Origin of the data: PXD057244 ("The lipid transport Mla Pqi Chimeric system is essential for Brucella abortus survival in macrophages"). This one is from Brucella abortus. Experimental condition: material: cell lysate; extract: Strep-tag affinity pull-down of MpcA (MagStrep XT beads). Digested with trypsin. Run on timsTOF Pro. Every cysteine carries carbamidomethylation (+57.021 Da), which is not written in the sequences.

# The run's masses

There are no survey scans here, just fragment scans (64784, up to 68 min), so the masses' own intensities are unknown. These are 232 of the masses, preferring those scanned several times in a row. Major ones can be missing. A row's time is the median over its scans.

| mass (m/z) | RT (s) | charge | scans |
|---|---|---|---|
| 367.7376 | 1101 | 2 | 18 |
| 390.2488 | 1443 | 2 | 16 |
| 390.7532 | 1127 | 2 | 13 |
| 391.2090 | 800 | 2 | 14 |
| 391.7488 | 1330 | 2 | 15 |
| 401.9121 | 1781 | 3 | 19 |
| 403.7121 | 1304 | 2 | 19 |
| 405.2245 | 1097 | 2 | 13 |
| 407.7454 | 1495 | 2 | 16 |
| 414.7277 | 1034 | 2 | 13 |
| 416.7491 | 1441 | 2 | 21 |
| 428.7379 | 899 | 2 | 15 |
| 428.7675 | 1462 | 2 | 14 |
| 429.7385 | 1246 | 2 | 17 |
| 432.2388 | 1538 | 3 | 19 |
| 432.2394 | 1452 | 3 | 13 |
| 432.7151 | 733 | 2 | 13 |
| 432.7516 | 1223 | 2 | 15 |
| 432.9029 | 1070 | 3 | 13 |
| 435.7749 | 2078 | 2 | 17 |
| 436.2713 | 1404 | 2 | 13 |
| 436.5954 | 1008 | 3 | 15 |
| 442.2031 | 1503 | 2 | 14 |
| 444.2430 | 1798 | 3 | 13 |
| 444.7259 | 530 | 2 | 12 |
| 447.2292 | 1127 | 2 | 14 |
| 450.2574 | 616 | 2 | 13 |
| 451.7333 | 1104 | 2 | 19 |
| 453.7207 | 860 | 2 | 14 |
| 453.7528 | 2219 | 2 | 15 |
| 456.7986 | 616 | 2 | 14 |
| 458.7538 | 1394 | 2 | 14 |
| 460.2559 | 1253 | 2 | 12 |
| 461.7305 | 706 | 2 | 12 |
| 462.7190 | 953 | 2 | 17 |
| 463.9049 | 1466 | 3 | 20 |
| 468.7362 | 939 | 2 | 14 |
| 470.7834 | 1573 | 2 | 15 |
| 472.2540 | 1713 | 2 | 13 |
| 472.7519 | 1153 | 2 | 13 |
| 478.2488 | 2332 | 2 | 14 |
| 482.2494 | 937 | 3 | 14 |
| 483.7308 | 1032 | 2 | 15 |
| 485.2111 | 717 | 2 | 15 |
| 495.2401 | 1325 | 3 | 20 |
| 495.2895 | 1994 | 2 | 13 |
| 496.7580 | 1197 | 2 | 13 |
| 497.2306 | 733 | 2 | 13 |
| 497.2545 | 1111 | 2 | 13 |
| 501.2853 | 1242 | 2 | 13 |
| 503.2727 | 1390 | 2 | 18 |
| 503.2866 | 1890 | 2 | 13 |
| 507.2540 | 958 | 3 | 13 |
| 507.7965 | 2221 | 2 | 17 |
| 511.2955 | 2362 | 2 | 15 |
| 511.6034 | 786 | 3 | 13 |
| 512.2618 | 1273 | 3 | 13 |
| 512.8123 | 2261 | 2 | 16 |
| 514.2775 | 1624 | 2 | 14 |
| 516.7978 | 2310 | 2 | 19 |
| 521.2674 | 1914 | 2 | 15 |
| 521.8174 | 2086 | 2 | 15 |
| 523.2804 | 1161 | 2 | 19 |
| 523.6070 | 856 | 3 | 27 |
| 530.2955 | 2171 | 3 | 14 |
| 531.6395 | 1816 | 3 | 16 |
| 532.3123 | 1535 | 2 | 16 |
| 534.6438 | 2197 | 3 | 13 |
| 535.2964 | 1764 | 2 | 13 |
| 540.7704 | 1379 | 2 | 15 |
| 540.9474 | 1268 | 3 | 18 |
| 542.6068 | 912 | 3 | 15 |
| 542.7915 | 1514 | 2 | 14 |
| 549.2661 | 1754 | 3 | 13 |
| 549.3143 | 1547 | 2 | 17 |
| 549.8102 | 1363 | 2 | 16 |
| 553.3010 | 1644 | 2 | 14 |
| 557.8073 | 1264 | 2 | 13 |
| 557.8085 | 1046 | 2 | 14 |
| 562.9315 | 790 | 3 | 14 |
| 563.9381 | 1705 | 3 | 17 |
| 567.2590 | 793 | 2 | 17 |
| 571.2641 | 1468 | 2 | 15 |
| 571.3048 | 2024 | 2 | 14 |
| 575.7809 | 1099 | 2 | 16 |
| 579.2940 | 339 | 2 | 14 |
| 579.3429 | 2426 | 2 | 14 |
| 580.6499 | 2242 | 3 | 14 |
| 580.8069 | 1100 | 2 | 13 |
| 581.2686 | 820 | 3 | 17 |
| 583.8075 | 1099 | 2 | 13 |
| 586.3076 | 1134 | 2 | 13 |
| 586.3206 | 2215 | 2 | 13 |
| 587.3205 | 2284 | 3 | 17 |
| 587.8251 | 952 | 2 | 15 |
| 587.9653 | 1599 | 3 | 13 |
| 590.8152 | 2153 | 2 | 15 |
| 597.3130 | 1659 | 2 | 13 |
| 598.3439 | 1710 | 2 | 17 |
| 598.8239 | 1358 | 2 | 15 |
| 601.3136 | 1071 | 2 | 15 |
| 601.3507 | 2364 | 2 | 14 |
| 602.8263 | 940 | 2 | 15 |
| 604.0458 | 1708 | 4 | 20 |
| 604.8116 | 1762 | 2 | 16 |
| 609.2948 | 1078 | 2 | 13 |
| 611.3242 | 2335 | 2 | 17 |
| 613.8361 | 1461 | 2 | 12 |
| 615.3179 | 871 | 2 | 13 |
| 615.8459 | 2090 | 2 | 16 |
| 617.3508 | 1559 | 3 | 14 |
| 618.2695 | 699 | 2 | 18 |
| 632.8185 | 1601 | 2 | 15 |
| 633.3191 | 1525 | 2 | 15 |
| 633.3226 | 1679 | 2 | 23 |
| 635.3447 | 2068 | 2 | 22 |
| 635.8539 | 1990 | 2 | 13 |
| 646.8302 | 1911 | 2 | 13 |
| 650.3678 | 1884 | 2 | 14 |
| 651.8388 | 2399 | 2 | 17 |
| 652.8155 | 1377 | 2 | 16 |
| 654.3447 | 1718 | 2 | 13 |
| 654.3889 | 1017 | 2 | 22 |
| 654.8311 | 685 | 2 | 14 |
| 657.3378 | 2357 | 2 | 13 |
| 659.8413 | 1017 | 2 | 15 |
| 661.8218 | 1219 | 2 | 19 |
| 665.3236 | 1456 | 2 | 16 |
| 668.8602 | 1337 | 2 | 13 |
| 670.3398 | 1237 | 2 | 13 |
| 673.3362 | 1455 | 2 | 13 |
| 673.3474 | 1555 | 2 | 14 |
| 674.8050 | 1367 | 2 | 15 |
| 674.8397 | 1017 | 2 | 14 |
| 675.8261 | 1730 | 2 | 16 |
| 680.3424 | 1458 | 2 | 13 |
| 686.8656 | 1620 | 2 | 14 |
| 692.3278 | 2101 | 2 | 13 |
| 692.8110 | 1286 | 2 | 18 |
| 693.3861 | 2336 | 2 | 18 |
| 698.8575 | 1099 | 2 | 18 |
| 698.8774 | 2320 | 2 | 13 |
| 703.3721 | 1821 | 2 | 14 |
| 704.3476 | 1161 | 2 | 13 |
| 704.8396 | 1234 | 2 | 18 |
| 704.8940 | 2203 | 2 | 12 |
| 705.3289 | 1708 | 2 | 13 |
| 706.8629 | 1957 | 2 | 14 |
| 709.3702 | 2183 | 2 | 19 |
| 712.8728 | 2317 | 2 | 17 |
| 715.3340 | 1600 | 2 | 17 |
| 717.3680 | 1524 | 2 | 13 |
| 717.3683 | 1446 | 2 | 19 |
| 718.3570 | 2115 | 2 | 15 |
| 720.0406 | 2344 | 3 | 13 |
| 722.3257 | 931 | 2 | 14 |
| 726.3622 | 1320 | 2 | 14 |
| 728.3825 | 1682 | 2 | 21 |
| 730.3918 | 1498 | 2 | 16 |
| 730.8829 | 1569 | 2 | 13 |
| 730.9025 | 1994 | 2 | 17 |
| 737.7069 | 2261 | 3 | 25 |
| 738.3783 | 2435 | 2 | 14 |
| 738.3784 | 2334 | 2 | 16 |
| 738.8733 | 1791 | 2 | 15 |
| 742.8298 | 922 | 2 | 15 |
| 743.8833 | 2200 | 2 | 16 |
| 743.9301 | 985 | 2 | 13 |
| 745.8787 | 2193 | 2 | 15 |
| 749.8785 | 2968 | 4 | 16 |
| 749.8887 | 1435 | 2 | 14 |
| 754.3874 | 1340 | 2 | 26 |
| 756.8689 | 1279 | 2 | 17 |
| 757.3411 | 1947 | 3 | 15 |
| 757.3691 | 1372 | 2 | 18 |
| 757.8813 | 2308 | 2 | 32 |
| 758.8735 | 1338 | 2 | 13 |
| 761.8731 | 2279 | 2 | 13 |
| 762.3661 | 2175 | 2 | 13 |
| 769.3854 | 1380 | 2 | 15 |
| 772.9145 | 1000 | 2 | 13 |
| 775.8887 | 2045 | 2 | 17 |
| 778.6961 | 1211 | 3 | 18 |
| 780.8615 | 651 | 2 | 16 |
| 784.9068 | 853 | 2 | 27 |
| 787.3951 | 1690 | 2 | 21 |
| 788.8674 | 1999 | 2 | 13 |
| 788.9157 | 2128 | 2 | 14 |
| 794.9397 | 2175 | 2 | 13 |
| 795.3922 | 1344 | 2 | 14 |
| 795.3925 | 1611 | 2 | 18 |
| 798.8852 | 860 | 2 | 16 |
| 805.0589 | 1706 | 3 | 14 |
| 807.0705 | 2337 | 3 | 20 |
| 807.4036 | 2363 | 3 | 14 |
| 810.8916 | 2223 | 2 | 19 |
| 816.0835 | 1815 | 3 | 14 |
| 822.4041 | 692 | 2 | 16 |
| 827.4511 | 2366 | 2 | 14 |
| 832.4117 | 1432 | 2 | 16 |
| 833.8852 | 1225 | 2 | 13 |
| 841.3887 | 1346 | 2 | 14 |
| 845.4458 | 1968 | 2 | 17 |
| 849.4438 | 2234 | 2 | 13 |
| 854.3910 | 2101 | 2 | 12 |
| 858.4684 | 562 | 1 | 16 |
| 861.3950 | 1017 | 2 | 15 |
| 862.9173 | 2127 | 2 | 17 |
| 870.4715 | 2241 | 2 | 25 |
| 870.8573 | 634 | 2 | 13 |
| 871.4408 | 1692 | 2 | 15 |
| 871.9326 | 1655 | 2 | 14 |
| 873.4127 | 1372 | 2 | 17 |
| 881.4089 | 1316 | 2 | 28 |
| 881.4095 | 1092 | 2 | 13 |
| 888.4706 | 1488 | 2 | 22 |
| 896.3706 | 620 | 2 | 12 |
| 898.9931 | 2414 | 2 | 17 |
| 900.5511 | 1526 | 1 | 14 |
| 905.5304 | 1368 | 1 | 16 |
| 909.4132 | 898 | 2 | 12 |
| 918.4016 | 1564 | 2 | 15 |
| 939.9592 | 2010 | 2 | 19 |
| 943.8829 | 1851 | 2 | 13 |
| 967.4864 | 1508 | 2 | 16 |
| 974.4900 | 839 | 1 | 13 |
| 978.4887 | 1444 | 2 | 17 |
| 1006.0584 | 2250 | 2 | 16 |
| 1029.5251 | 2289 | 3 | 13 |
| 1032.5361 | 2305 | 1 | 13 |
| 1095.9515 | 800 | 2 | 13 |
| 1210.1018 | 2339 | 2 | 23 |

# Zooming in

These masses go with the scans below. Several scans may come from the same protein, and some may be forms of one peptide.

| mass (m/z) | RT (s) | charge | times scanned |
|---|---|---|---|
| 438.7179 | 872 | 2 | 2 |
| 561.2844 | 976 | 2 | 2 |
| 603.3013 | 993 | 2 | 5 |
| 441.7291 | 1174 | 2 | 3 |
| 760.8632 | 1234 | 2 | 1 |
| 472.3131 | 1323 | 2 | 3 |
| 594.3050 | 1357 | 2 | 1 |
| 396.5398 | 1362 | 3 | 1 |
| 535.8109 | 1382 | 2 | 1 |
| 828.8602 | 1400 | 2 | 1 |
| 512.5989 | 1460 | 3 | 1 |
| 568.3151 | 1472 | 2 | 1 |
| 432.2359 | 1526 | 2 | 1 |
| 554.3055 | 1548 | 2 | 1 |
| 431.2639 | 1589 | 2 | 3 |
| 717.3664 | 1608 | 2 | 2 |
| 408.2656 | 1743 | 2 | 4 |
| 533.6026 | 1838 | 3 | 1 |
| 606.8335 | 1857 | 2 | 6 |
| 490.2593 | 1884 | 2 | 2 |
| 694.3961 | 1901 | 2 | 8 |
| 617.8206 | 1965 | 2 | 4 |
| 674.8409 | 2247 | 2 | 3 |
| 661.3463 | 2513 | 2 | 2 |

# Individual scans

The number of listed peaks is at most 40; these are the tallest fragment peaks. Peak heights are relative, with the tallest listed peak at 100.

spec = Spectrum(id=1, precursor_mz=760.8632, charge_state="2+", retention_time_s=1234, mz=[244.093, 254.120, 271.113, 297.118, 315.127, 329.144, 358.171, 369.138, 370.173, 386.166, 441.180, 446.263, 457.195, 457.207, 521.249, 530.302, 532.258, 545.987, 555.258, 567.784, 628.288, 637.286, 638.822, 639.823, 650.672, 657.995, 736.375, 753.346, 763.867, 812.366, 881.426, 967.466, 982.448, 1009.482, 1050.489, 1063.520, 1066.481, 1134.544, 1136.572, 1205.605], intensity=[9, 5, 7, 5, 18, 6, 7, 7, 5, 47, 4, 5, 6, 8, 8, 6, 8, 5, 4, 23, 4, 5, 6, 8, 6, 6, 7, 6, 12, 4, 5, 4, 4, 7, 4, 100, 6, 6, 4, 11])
Assignment: DQAAAPSSTGISQMR via the M+1 peak, 85%
Fragment assignments:
m/z 1063.520: y10
m/z 386.166: b4
m/z 567.784: y11++
m/z 315.127: b3
m/z 1205.605: y12
m/z 244.093: b2
m/z 521.249: y4
m/z 532.258: y10++
m/z 457.207: b5
m/z 358.171: a4
m/z 369.138: b4-NH3
m/z 1134.544: y11
m/z 638.822: y13++
m/z 297.118: b3-H2O
m/z 982.448: b11-NH3

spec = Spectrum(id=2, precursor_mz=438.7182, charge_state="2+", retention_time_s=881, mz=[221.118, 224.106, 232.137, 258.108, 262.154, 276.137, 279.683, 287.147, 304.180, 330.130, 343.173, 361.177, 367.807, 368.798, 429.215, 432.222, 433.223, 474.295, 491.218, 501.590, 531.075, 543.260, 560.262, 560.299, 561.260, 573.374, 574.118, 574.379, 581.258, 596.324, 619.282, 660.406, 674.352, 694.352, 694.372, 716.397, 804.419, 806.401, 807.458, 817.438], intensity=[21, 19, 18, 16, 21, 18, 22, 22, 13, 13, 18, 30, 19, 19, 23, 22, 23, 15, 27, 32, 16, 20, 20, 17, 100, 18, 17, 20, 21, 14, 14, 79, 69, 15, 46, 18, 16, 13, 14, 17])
Assignment: AMLEAEGR, 99%
Fragment assignments:
m/z 561.260: y5
m/z 674.352: y6
m/z 361.177: y3
m/z 432.222: y4
m/z 543.260: y5-H2O
m/z 232.137: y2
m/z 343.173: y3-H2O
m/z 258.108: int. AEG
m/z 330.130: int. EAE

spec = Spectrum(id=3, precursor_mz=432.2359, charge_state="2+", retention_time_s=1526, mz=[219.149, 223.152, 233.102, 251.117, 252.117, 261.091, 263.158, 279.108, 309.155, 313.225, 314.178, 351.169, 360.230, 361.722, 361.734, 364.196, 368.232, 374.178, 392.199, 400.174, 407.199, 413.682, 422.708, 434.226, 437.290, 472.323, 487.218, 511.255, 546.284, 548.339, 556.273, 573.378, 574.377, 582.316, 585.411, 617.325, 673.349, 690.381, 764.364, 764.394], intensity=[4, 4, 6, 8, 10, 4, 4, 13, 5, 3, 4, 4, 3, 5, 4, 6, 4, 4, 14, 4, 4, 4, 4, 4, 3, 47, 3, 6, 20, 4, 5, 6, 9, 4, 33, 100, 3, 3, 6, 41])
Assignment: VFALEER, 95%
Fragment assignments:
m/z 617.325: y5
m/z 764.394: y6
m/z 546.284: y4
m/z 219.149: a2

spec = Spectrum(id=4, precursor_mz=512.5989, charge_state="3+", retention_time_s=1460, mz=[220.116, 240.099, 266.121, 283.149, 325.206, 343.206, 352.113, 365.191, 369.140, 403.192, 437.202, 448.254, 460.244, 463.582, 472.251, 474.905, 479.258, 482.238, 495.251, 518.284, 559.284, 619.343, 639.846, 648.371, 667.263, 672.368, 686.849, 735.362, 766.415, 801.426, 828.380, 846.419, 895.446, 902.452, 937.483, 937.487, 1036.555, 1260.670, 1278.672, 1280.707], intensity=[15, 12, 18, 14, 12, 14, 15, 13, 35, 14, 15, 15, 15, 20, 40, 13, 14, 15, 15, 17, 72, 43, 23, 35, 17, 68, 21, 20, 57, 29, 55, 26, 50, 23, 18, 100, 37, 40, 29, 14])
Assignment: EQELVHQLSEAPR, 99%
Fragment assignments:
m/z 559.284: y5
m/z 672.368: y6
m/z 1260.670: y11-H2O
m/z 472.251: y4
m/z 1036.555: y9
m/z 369.140: b3-H2O
m/z 1278.672: y11
m/z 846.419: b7-H2O
m/z 639.846: y11++
m/z 937.483: y8
m/z 460.244: y8-H2O++
m/z 479.258: int. ELVH
m/z 343.206: y3
m/z 365.191: int. VHQ
m/z 240.099: b2-H2O

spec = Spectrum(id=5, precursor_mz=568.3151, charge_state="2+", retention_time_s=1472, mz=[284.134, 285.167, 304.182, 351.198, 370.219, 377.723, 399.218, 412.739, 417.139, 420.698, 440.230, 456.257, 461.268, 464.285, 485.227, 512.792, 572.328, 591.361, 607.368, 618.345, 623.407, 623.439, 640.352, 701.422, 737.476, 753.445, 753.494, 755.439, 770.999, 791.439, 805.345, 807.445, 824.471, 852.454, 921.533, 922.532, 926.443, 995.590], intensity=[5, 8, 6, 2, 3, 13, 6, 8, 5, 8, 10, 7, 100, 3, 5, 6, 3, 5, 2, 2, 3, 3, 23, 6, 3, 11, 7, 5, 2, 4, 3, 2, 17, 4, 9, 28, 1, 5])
Assignment: DVPALSLHQR, 99%
Fragment assignments:
m/z 461.268: y8++
m/z 640.352: y5
m/z 824.471: y7
m/z 753.445: y6
m/z 440.230: y3
m/z 921.533: y8
m/z 285.167: y2-H2O
m/z 412.739: y7++
m/z 807.445: y7-NH3

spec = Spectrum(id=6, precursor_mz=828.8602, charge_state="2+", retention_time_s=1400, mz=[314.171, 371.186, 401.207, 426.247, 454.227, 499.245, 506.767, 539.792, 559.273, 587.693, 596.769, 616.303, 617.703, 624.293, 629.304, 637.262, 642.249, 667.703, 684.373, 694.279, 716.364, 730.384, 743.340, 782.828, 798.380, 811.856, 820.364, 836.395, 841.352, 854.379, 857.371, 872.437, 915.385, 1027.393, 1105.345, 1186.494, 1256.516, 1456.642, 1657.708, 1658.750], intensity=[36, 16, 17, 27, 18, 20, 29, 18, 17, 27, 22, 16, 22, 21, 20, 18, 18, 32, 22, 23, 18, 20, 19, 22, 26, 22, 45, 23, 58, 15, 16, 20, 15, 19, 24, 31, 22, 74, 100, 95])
Assignment: AEISASGEAFGEM[Oxidation]GER, 99%
Fragment assignments:
m/z 1456.642: y14
m/z 841.352: y7
m/z 314.171: b3
m/z 694.279: y6
m/z 1256.516: y12
m/z 454.227: b5-H2O
m/z 637.262: y5
m/z 401.207: b4
m/z 559.273: b6
m/z 616.303: b7

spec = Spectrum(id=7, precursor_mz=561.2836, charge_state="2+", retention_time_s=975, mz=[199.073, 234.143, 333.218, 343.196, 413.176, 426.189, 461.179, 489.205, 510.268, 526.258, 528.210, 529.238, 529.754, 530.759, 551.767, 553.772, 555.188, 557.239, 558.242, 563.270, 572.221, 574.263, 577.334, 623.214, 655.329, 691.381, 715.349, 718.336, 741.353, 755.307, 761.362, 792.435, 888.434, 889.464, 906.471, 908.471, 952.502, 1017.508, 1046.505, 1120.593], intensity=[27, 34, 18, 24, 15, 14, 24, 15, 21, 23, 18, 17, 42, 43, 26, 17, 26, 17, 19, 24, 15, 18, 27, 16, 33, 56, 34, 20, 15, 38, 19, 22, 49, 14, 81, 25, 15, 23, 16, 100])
Assignment: SQNTNMLVSK, 99%
Fragment assignments:
m/z 906.471: y8
m/z 691.381: y6
m/z 888.434: b8
m/z 234.143: y2
m/z 199.073: b2-NH3
m/z 577.334: y5
m/z 461.179: int. NTNM
m/z 1017.508: y9-NH3
m/z 792.435: y7
m/z 333.218: y3
m/z 528.210: b5-NH3
m/z 413.176: b4-H2O

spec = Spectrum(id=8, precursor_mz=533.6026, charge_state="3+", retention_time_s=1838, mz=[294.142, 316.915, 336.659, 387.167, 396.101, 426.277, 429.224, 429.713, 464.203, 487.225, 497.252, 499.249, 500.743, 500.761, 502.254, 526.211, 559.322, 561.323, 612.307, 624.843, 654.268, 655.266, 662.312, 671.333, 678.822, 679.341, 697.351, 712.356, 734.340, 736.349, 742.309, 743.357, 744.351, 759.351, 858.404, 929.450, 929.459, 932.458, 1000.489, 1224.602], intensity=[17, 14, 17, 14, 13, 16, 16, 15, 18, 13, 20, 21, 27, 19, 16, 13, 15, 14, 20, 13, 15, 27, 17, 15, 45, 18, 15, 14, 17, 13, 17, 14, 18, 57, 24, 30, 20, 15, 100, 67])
Assignment: LEDQIAAVCHDLSK, 99%
Fragment assignments:
m/z 1000.489: b9
m/z 1224.602: y11-NH3
m/z 759.351: y6
m/z 678.822: y12++
m/z 929.450: y8
m/z 500.743: y9++
m/z 858.404: y7
m/z 612.307: y11-H2O++
m/z 734.340: y13-H2O++
m/z 742.309: y6-NH3
m/z 429.713: y7++
m/z 743.357: y13++
m/z 526.211: int. CHDL

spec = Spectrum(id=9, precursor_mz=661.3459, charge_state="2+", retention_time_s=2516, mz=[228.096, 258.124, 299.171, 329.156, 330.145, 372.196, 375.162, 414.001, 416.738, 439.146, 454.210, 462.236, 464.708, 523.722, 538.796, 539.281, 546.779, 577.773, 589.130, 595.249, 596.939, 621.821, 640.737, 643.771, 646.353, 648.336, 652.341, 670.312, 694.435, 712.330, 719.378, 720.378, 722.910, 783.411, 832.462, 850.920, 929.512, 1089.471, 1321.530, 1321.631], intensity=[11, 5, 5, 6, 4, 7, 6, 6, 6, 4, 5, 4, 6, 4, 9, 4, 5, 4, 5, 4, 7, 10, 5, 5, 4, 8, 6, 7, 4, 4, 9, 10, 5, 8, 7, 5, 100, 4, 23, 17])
Assignment: GTSFPLAMEGALK, 90%
Fragment assignments:
m/z 929.512: y9
m/z 228.096: b3-H2O
m/z 538.796: y10++
m/z 719.378: y7
m/z 648.336: y6
m/z 832.462: y8
m/z 416.738: y8++
m/z 375.162: b4-H2O
m/z 652.341: precursor-H2O++

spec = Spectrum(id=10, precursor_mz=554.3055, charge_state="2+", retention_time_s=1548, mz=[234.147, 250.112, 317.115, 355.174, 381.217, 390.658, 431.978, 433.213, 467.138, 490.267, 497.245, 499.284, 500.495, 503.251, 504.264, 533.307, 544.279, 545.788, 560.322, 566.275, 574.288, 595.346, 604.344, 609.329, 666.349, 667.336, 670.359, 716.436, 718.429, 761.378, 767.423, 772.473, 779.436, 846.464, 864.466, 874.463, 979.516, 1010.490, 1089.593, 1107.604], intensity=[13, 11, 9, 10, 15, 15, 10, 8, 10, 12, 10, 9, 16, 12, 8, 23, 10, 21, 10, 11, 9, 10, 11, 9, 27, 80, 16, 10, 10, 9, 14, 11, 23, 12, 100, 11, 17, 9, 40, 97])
Assignment: KEAIGIDFSK, 99%
Fragment assignments:
m/z 666.349: y6
m/z 779.436: y7
m/z 979.516: y9
m/z 381.217: y3
m/z 234.147: y2
m/z 490.267: y9++
m/z 595.346: b6-NH3
m/z 609.329: y5
m/z 433.213: int. GIDF

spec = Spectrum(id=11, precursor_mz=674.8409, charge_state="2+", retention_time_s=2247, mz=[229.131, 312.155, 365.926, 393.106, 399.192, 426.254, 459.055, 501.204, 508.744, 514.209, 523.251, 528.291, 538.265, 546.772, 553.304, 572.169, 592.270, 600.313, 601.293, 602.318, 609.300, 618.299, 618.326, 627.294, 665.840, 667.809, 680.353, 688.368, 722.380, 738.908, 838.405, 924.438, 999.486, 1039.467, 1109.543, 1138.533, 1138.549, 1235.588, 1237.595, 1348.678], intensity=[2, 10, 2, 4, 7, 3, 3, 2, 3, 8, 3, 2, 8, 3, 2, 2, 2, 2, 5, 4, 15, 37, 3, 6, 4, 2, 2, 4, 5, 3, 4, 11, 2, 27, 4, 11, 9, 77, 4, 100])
Assignment: LPVDSDIASEFR, 99%
Fragment assignments:
m/z 1348.678: precursor
m/z 1235.588: y11
m/z 618.299: y11++
m/z 1039.467: y9
m/z 609.300: y5
m/z 1138.533: y10
m/z 924.438: y8
m/z 312.155: int. PVD
m/z 538.265: y4
m/z 627.294: b6
m/z 722.380: y6
m/z 665.840: precursor-H2O++
m/z 592.270: y5-NH3

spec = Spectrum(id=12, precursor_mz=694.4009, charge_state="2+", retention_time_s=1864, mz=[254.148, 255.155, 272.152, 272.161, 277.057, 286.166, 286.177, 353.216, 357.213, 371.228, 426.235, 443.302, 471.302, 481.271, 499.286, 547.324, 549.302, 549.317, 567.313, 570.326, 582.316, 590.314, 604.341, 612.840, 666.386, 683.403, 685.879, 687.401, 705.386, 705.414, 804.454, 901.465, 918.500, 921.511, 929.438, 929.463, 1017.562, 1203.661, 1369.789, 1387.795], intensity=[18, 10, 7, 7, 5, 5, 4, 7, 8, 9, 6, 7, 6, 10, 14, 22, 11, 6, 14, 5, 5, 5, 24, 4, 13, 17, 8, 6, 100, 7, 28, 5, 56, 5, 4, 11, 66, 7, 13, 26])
Assignment: IASVVNVTGSTIAR, 99%
Fragment assignments:
m/z 705.386: y7
m/z 1017.562: y10
m/z 918.500: y9
m/z 804.454: y8
m/z 604.341: y6
m/z 547.324: y5
m/z 254.148: b3-H2O
m/z 683.403: b7
m/z 567.313: b6-NH3
m/z 666.386: b7-NH3
m/z 371.228: b4
m/z 685.879: precursor-NH3++
m/z 357.213: int. ASVV
m/z 1203.661: y12
m/z 272.161: b3
m/z 353.216: b4-H2O
m/z 901.465: y9-NH3
m/z 286.177: int. SVV

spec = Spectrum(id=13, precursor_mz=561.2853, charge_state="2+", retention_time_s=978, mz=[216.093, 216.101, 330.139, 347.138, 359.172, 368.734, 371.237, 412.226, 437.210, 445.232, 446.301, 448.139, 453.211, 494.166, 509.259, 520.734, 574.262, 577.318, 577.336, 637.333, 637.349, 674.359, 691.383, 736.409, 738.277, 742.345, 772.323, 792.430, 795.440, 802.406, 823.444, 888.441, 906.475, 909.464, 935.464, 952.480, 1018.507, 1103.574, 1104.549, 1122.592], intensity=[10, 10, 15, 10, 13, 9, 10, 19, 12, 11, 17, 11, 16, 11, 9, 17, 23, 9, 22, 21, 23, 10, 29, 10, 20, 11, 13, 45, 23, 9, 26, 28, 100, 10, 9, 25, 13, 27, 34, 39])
Same precursor as scan 7 and at about the same time. The peaks in common include that scan's b8, y5, y6, y7 and y8.
Assignment: SQNTNMLVSK, 99%
Fragment assignments:
m/z 906.475: y8
m/z 792.430: y7
m/z 691.383: y6
m/z 888.441: b8
m/z 577.336: y5
m/z 446.301: y4
m/z 330.139: b3
m/z 772.323: b7-NH3
m/z 445.232: y8-NH3++
m/z 216.101: b2
m/z 347.138: int. TNM
m/z 674.359: y6-NH3
m/z 509.259: y9-NH3++

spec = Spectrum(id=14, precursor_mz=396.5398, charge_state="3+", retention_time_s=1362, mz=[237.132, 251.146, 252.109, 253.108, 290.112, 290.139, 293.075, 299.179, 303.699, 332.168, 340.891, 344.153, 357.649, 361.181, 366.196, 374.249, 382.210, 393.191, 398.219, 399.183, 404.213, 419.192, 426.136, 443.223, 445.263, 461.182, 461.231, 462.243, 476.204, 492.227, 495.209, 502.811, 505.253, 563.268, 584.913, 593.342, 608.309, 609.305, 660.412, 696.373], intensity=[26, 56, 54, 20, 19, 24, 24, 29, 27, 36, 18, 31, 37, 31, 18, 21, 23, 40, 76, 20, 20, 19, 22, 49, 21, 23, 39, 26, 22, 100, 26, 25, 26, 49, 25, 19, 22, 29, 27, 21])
Assignment: FIHNIAMEGR, 90%
Fragment assignments:
m/z 492.227: y4
m/z 398.219: b3
m/z 563.268: y5
m/z 344.153: y3-NH3
m/z 361.181: y3
m/z 608.309: b5-NH3
m/z 696.373: b6

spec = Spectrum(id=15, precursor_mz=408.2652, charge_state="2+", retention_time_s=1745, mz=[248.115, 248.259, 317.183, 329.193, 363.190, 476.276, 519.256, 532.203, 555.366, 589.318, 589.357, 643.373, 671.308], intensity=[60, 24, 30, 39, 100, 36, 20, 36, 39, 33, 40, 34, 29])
Assignment: IILITDK, 99%
Fragment assignments:
m/z 363.190: y3
m/z 589.357: y5
m/z 476.276: y4

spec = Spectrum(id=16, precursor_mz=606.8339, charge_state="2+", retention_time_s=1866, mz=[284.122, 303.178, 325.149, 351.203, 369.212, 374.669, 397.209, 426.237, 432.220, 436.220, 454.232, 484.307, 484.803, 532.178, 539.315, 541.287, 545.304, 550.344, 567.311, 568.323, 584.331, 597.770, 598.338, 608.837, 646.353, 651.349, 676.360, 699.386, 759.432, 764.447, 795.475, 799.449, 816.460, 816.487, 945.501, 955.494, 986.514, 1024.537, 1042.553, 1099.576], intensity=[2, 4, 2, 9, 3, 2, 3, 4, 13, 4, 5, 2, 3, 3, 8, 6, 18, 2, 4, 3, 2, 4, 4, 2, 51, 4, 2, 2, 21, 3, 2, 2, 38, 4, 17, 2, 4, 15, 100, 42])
Assignment: LGPEGLTLEQR, 99%
Fragment assignments:
m/z 1042.553: y9
m/z 646.353: y5
m/z 1099.576: y10
m/z 816.460: y7
m/z 759.432: y6
m/z 545.304: y4
m/z 945.501: y8
m/z 1024.537: y9-H2O
m/z 432.220: y3
m/z 539.315: a6
m/z 541.287: y10-H2O++
m/z 454.232: b5
m/z 426.237: a5
m/z 436.220: b5-H2O
m/z 303.178: y2
m/z 567.311: b6
m/z 369.212: a4
m/z 397.209: b4
m/z 284.122: int. GPE

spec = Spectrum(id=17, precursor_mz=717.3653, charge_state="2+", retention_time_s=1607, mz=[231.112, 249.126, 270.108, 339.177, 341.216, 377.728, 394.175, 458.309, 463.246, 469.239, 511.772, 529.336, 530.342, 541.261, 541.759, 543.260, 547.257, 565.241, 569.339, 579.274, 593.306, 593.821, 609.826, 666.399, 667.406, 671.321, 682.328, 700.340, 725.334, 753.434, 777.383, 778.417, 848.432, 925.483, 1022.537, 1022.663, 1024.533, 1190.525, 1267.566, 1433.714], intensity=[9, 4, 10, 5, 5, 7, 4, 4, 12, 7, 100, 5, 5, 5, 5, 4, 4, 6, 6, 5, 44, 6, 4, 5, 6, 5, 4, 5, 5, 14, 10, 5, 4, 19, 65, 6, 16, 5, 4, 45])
Assignment: FTYPGDSHALVAR, 99%
Fragment assignments:
m/z 511.772: y10++
m/z 1022.537: y10
m/z 1433.714: precursor
m/z 593.306: y11++
m/z 925.483: y9
m/z 753.434: y7
m/z 463.246: y9++
m/z 270.108: int. PGD
m/z 231.112: b2-H2O
m/z 666.399: y6
m/z 249.126: b2
m/z 394.175: b3-H2O
m/z 458.309: y4

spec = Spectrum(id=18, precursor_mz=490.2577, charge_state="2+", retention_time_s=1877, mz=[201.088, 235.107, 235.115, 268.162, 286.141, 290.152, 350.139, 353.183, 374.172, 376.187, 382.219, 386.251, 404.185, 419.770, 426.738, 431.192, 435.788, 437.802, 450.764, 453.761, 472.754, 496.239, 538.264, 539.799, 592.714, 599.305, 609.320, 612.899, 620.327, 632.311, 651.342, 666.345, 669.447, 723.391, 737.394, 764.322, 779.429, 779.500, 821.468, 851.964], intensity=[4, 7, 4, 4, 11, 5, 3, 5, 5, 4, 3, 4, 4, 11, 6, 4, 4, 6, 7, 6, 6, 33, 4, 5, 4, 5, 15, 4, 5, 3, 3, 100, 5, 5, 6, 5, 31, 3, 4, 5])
Against scan 10, the neutral mass is about 128.10 Da lighter. The peaks in common include that scan's y5, y6 and y7.
Assignment: EAIGIDFSK, 99%
Fragment assignments:
m/z 666.345: y6
m/z 496.239: y4
m/z 779.429: y7
m/z 609.320: y5
m/z 286.141: int. GID
m/z 235.107: int. FS
m/z 353.183: b4-H2O
m/z 599.305: b6
m/z 201.088: b2
m/z 376.187: int. IDF

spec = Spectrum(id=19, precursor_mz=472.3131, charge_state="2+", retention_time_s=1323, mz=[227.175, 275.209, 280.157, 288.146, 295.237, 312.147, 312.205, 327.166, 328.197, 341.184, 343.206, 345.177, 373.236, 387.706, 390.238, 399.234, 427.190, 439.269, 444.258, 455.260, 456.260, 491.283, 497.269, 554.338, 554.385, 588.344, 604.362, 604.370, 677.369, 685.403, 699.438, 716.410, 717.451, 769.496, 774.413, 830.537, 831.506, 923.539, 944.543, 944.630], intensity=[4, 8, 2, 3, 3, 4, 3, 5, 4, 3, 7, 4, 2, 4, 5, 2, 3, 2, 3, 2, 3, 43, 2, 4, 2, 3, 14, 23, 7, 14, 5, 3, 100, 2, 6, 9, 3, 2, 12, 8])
Compared with scan 15, this peptide measures about 128.10 Da heavier. Moved by the same mass: that scan's y3 to 491.283 (y4 here), y4 to 604.370 (y5 here), y5 to 717.451 (y6 here).
Assignment: IILITDKK, 99%
Fragment assignments:
m/z 717.451: y6
m/z 491.283: y4
m/z 604.370: y5
m/z 830.537: y7
m/z 275.209: y2
m/z 327.166: int. TDK-H2O
m/z 390.238: y3
m/z 699.438: y6-H2O
m/z 227.175: b2
m/z 345.177: int. TDK
m/z 554.385: b5

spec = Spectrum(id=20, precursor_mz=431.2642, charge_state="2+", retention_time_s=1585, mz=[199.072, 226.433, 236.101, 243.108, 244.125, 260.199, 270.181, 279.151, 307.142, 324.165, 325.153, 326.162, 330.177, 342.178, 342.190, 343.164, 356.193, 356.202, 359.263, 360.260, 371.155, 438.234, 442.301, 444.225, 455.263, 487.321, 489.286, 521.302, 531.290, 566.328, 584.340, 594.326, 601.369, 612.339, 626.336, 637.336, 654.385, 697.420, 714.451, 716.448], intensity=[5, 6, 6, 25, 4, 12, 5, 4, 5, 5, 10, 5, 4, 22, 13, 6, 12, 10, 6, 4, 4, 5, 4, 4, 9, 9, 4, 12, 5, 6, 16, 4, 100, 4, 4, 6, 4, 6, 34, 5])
Assignment: FINQVLK, 99%
Fragment assignments:
m/z 601.369: y5
m/z 714.451: y6
m/z 243.108: int. NQ
m/z 342.178: int. NQV
m/z 584.340: y5-NH3
m/z 356.193: int. INQ
m/z 260.199: y2
m/z 487.321: y4
m/z 455.263: int. INQV
m/z 359.263: y3
m/z 697.420: y6-NH3

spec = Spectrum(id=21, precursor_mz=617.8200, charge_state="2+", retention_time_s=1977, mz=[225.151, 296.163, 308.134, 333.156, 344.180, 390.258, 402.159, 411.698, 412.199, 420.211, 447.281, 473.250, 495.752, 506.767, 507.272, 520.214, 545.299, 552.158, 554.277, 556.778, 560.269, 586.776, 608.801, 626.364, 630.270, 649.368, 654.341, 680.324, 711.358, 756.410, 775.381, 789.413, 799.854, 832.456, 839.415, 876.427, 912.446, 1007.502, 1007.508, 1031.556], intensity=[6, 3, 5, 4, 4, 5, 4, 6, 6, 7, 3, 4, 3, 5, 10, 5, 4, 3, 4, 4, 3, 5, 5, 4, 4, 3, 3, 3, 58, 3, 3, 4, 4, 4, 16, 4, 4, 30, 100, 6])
Assignment: LNPAQGFGFQR, 99%
Fragment assignments:
m/z 1007.508: y9
m/z 711.358: y6
m/z 839.415: y7
m/z 507.272: y4
m/z 420.211: y7++
m/z 412.199: y7-NH3++ isotope
m/z 411.698: y7-NH3++
m/z 333.156: int. QGF
m/z 495.752: y9-NH3++
m/z 654.341: y5

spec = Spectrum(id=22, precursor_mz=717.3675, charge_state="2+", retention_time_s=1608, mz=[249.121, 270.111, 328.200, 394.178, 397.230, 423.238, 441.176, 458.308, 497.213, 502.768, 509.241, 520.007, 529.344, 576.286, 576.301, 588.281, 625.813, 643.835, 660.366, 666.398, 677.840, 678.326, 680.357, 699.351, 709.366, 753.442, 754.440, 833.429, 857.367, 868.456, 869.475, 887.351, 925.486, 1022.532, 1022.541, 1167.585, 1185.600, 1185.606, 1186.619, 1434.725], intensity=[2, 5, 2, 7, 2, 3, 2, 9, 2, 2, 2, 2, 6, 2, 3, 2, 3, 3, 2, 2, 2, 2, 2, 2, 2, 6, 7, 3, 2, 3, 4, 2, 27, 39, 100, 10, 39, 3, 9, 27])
The same precursor as scan 17 and at about the same time. Shared peaks include that scan's b2, y4, y6, y7, y9 and y10.
Assignment: FTYPGDSHALVAR, 99%
Fragment assignments:
m/z 1022.541: y10
m/z 1185.600: y11
m/z 925.486: y9
m/z 1167.585: y11-H2O
m/z 458.308: y4
m/z 394.178: b3-H2O
m/z 753.442: y7
m/z 529.344: y5
m/z 270.111: int. PGD
m/z 868.456: y8
m/z 643.835: y12++
m/z 249.121: b2
m/z 666.398: y6
m/z 502.768: y10-H2O++
m/z 328.200: y3-NH3
m/z 509.241: b4
m/z 887.351: b8-H2O

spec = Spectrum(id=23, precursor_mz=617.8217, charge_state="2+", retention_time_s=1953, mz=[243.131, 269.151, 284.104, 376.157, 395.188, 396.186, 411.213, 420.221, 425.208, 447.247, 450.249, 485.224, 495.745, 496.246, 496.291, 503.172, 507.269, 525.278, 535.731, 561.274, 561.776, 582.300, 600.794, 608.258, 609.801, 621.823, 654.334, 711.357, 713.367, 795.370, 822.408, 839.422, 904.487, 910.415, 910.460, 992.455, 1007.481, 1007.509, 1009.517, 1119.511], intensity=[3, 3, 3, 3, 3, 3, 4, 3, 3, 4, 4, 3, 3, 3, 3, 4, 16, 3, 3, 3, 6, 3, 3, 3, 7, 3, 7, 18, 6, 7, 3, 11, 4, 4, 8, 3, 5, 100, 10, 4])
The same precursor as scan 21 and at about the same time. The peaks in common include scan 21's y4, y5, y6, y7 and y9.
Assignment: LNPAQGFGFQR, 99%
Fragment assignments:
m/z 1007.509: y9
m/z 711.357: y6
m/z 507.269: y4
m/z 839.422: y7
m/z 910.460: y8
m/z 654.334: y5
m/z 450.249: y3
m/z 496.246: y9-NH3++ isotope
m/z 561.274: y10++
m/z 495.745: y9-NH3++

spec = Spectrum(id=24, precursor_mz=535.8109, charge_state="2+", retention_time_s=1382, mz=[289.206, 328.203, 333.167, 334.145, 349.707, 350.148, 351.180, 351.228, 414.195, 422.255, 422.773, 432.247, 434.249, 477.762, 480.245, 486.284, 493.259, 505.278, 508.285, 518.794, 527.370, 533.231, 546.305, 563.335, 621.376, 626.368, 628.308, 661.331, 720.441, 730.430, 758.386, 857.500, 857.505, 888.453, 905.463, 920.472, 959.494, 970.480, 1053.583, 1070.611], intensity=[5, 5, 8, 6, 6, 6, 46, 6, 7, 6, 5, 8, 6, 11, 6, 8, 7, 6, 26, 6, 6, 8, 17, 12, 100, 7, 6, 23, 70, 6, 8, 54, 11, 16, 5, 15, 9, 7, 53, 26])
Assignment: VNHVLYLGR, 99%
Fragment assignments:
m/z 621.376: y5
m/z 720.441: y6
m/z 857.500: y7
m/z 351.180: b3
m/z 508.285: y4
m/z 1070.611: precursor
m/z 546.305: b5-NH3
m/z 563.335: b5
m/z 477.762: y8-NH3++
m/z 432.247: b4-H2O
m/z 486.284: y8++
m/z 333.167: b3-H2O
m/z 334.145: b3-NH3
m/z 328.203: y3-NH3

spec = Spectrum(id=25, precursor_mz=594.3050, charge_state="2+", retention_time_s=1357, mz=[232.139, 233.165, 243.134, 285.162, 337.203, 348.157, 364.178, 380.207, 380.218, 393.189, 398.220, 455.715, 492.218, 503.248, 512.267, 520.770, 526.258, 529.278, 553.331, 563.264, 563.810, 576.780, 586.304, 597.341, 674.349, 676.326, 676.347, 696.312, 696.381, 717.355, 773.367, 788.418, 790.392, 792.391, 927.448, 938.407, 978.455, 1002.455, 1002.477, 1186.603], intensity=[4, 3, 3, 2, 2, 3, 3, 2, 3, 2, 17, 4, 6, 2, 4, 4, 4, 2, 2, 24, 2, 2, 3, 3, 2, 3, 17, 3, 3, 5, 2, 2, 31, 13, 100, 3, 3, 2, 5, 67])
The same neutral mass as scan 14, in a different charge state and at about the same time. Shared peaks include scan 14's b3, b6, y4 and y5.
Assignment: FIHNIAMEGR, 99%
Fragment assignments:
m/z 927.448: y8
m/z 790.392: y7
m/z 563.264: y5
m/z 398.220: b3
m/z 676.347: y6
m/z 492.218: y4
m/z 232.139: y2
m/z 520.770: y9++
m/z 455.715: y8-NH3++
m/z 512.267: b4
m/z 696.381: b6
m/z 233.165: a2
m/z 380.207: b3-H2O
m/z 773.367: y7-NH3

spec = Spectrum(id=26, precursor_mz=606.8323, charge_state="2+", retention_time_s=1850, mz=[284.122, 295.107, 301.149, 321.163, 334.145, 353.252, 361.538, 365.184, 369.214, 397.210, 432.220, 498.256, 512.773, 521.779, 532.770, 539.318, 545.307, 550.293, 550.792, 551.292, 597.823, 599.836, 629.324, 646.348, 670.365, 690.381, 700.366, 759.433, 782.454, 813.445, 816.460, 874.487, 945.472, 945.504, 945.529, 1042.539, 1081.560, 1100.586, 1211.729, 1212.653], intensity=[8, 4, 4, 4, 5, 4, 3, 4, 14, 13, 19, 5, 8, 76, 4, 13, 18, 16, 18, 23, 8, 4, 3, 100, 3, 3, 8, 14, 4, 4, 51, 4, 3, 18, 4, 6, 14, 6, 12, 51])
The same precursor as scan 16 and at about the same time. The peaks in common include that scan's b4, y3, y4, y5, y6, y7, y8 and y9.
Assignment: LGPEGLTLEQR, 99%
Fragment assignments:
m/z 646.348: y5
m/z 521.779: y9++
m/z 816.460: y7
m/z 1212.653: precursor
m/z 551.292: y10++ 2nd isotope
m/z 432.220: y3
m/z 945.504: y8
m/z 545.307: y4
m/z 550.792: y10++ isotope
m/z 550.293: y10++
m/z 369.214: a4
m/z 759.433: y6
m/z 1081.560: y10-H2O
m/z 397.210: b4
m/z 512.773: y9-H2O++
m/z 284.122: int. GPE
m/z 597.823: precursor-H2O++
m/z 1042.539: y9
m/z 498.256: int. PEGLT
m/z 629.324: y5-NH3

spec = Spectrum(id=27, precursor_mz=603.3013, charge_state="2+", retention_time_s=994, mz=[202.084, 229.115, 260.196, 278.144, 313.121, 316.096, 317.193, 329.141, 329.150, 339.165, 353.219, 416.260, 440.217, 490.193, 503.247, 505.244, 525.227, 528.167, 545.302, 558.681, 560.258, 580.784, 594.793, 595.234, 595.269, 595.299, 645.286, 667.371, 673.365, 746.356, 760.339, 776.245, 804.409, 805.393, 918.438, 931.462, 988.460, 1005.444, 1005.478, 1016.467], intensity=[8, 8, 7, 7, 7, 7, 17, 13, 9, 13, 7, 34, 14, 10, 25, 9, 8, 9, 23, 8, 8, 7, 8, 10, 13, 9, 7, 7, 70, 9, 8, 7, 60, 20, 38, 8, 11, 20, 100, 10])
Assignment: TVSNMQEVAAR, 99%
Fragment assignments:
m/z 1005.478: y9
m/z 673.365: y6
m/z 804.409: y7
m/z 918.438: y8
m/z 416.260: y4
m/z 503.247: y9++
m/z 545.302: y5
m/z 317.193: y3
m/z 988.460: y9-NH3
m/z 595.299: precursor-NH3++ isotope
m/z 202.084: int. SN
m/z 594.793: precursor-NH3++

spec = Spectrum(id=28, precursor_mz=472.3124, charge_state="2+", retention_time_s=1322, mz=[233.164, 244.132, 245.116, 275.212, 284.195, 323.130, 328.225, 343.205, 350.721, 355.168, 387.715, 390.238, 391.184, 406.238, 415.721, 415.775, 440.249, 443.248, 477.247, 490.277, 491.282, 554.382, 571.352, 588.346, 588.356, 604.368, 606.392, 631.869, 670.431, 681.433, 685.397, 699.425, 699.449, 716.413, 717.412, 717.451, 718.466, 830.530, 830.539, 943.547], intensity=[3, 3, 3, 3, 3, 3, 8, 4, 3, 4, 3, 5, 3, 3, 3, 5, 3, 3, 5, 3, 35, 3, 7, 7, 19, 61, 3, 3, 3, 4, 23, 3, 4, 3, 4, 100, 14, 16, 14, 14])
Same precursor as scan 19 and at about the same time. Shared peaks include that scan's b5, y2, y3, y4, y5, y6 and y7.
Assignment: IILITDKK, 99%
Fragment assignments:
m/z 717.451: y6
m/z 604.368: y5
m/z 491.282: y4
m/z 830.530: y7
m/z 328.225: int. LIT
m/z 390.238: y3
m/z 415.775: y7++
m/z 699.449: y6-H2O
m/z 443.248: int. LITD
m/z 350.721: y6-NH3++
m/z 275.212: y2
m/z 554.382: b5

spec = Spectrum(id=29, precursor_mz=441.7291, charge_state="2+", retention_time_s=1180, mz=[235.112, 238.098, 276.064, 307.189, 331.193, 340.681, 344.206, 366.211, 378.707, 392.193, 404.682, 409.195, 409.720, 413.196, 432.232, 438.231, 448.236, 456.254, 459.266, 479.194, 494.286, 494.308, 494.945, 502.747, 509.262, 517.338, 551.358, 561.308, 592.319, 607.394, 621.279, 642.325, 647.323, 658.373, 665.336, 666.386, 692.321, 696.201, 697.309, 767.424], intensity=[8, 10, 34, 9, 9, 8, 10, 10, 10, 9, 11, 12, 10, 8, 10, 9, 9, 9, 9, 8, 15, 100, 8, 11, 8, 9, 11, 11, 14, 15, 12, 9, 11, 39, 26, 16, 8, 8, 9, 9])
Assignment: DCLPHLK, 95%
Fragment assignments:
m/z 494.308: y4
m/z 276.064: b2
m/z 607.394: y5
m/z 767.424: y6

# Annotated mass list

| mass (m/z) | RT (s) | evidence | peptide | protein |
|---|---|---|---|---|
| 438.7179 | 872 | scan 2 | AMLEAEGR | glmS |
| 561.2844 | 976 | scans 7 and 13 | SQNTNMLVSK | glmS |
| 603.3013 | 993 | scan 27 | TVSNMQEVAAR | glmS |
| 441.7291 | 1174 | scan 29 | DCLPHLK | glmS |
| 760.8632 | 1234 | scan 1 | DQAAAPSSTGISQMR via the M+1 peak | Peptidase, M23/M37 family (Q57DL9) |
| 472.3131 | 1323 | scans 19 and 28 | IILITDKK | glmS |
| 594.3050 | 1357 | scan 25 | FIHNIAMEGR | IolB protein (Q578K1) |
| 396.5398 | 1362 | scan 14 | FIHNIAMEGR | IolB protein (Q578K1) |
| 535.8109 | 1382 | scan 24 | VNHVLYLGR | glmS |
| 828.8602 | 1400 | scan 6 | AEISASGEAFGEM[Oxidation]GER | IolB protein (Q578K1) |
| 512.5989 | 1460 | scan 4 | EQELVHQLSEAPR | glmS |
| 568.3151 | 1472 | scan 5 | DVPALSLHQR | hutC |
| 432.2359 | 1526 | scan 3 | VFALEER | hutC |
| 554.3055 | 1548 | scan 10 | KEAIGIDFSK | glmS |
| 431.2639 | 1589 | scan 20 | FINQVLK | glmS |
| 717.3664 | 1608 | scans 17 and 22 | FTYPGDSHALVAR | hutC |
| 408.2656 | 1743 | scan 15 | IILITDK | glmS |
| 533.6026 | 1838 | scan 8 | LEDQIAAVCHDLSK | glmS |
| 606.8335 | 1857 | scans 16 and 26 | LGPEGLTLEQR | IolB protein (Q578K1) |
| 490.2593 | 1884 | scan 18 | EAIGIDFSK | glmS |
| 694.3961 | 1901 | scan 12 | IASVVNVTGSTIAR | glmS |
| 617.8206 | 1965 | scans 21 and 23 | LNPAQGFGFQR | IolB protein (Q578K1) |
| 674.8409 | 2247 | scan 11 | LPVDSDIASEFR | glmS |
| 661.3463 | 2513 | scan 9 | GTSFPLAMEGALK | glmS |

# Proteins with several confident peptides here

- Scans 2, 4, 7, 8, 9, 10, 11, 12, 13, 15, 18, 19, 20, 24, 27, 28 and 29: 15 peptides of Glutamine--fructose-6-phosphate aminotransferase [isomerizing] (glmS, Q577Y1). These scans cover residues 109-116, 147-153, 236-245, 280-289, 318-329, 367-380, 428-483, 527-537 and 541-548 of its 607 residues.
- Scans 3, 5, 17 and 22: 3 peptides of Histidine utilization repressor (hutC, Q579E5). These scans cover residues 10-19, 146-152 and 229-241 of its 247 residues.
- Scans 6, 14, 16, 21, 23, 25 and 26: 4 peptides of IolB protein (BruAb2_0514, Q578K1). These scans cover residues 59-74, 120-130, 138-147 and 192-202 of its 269 residues.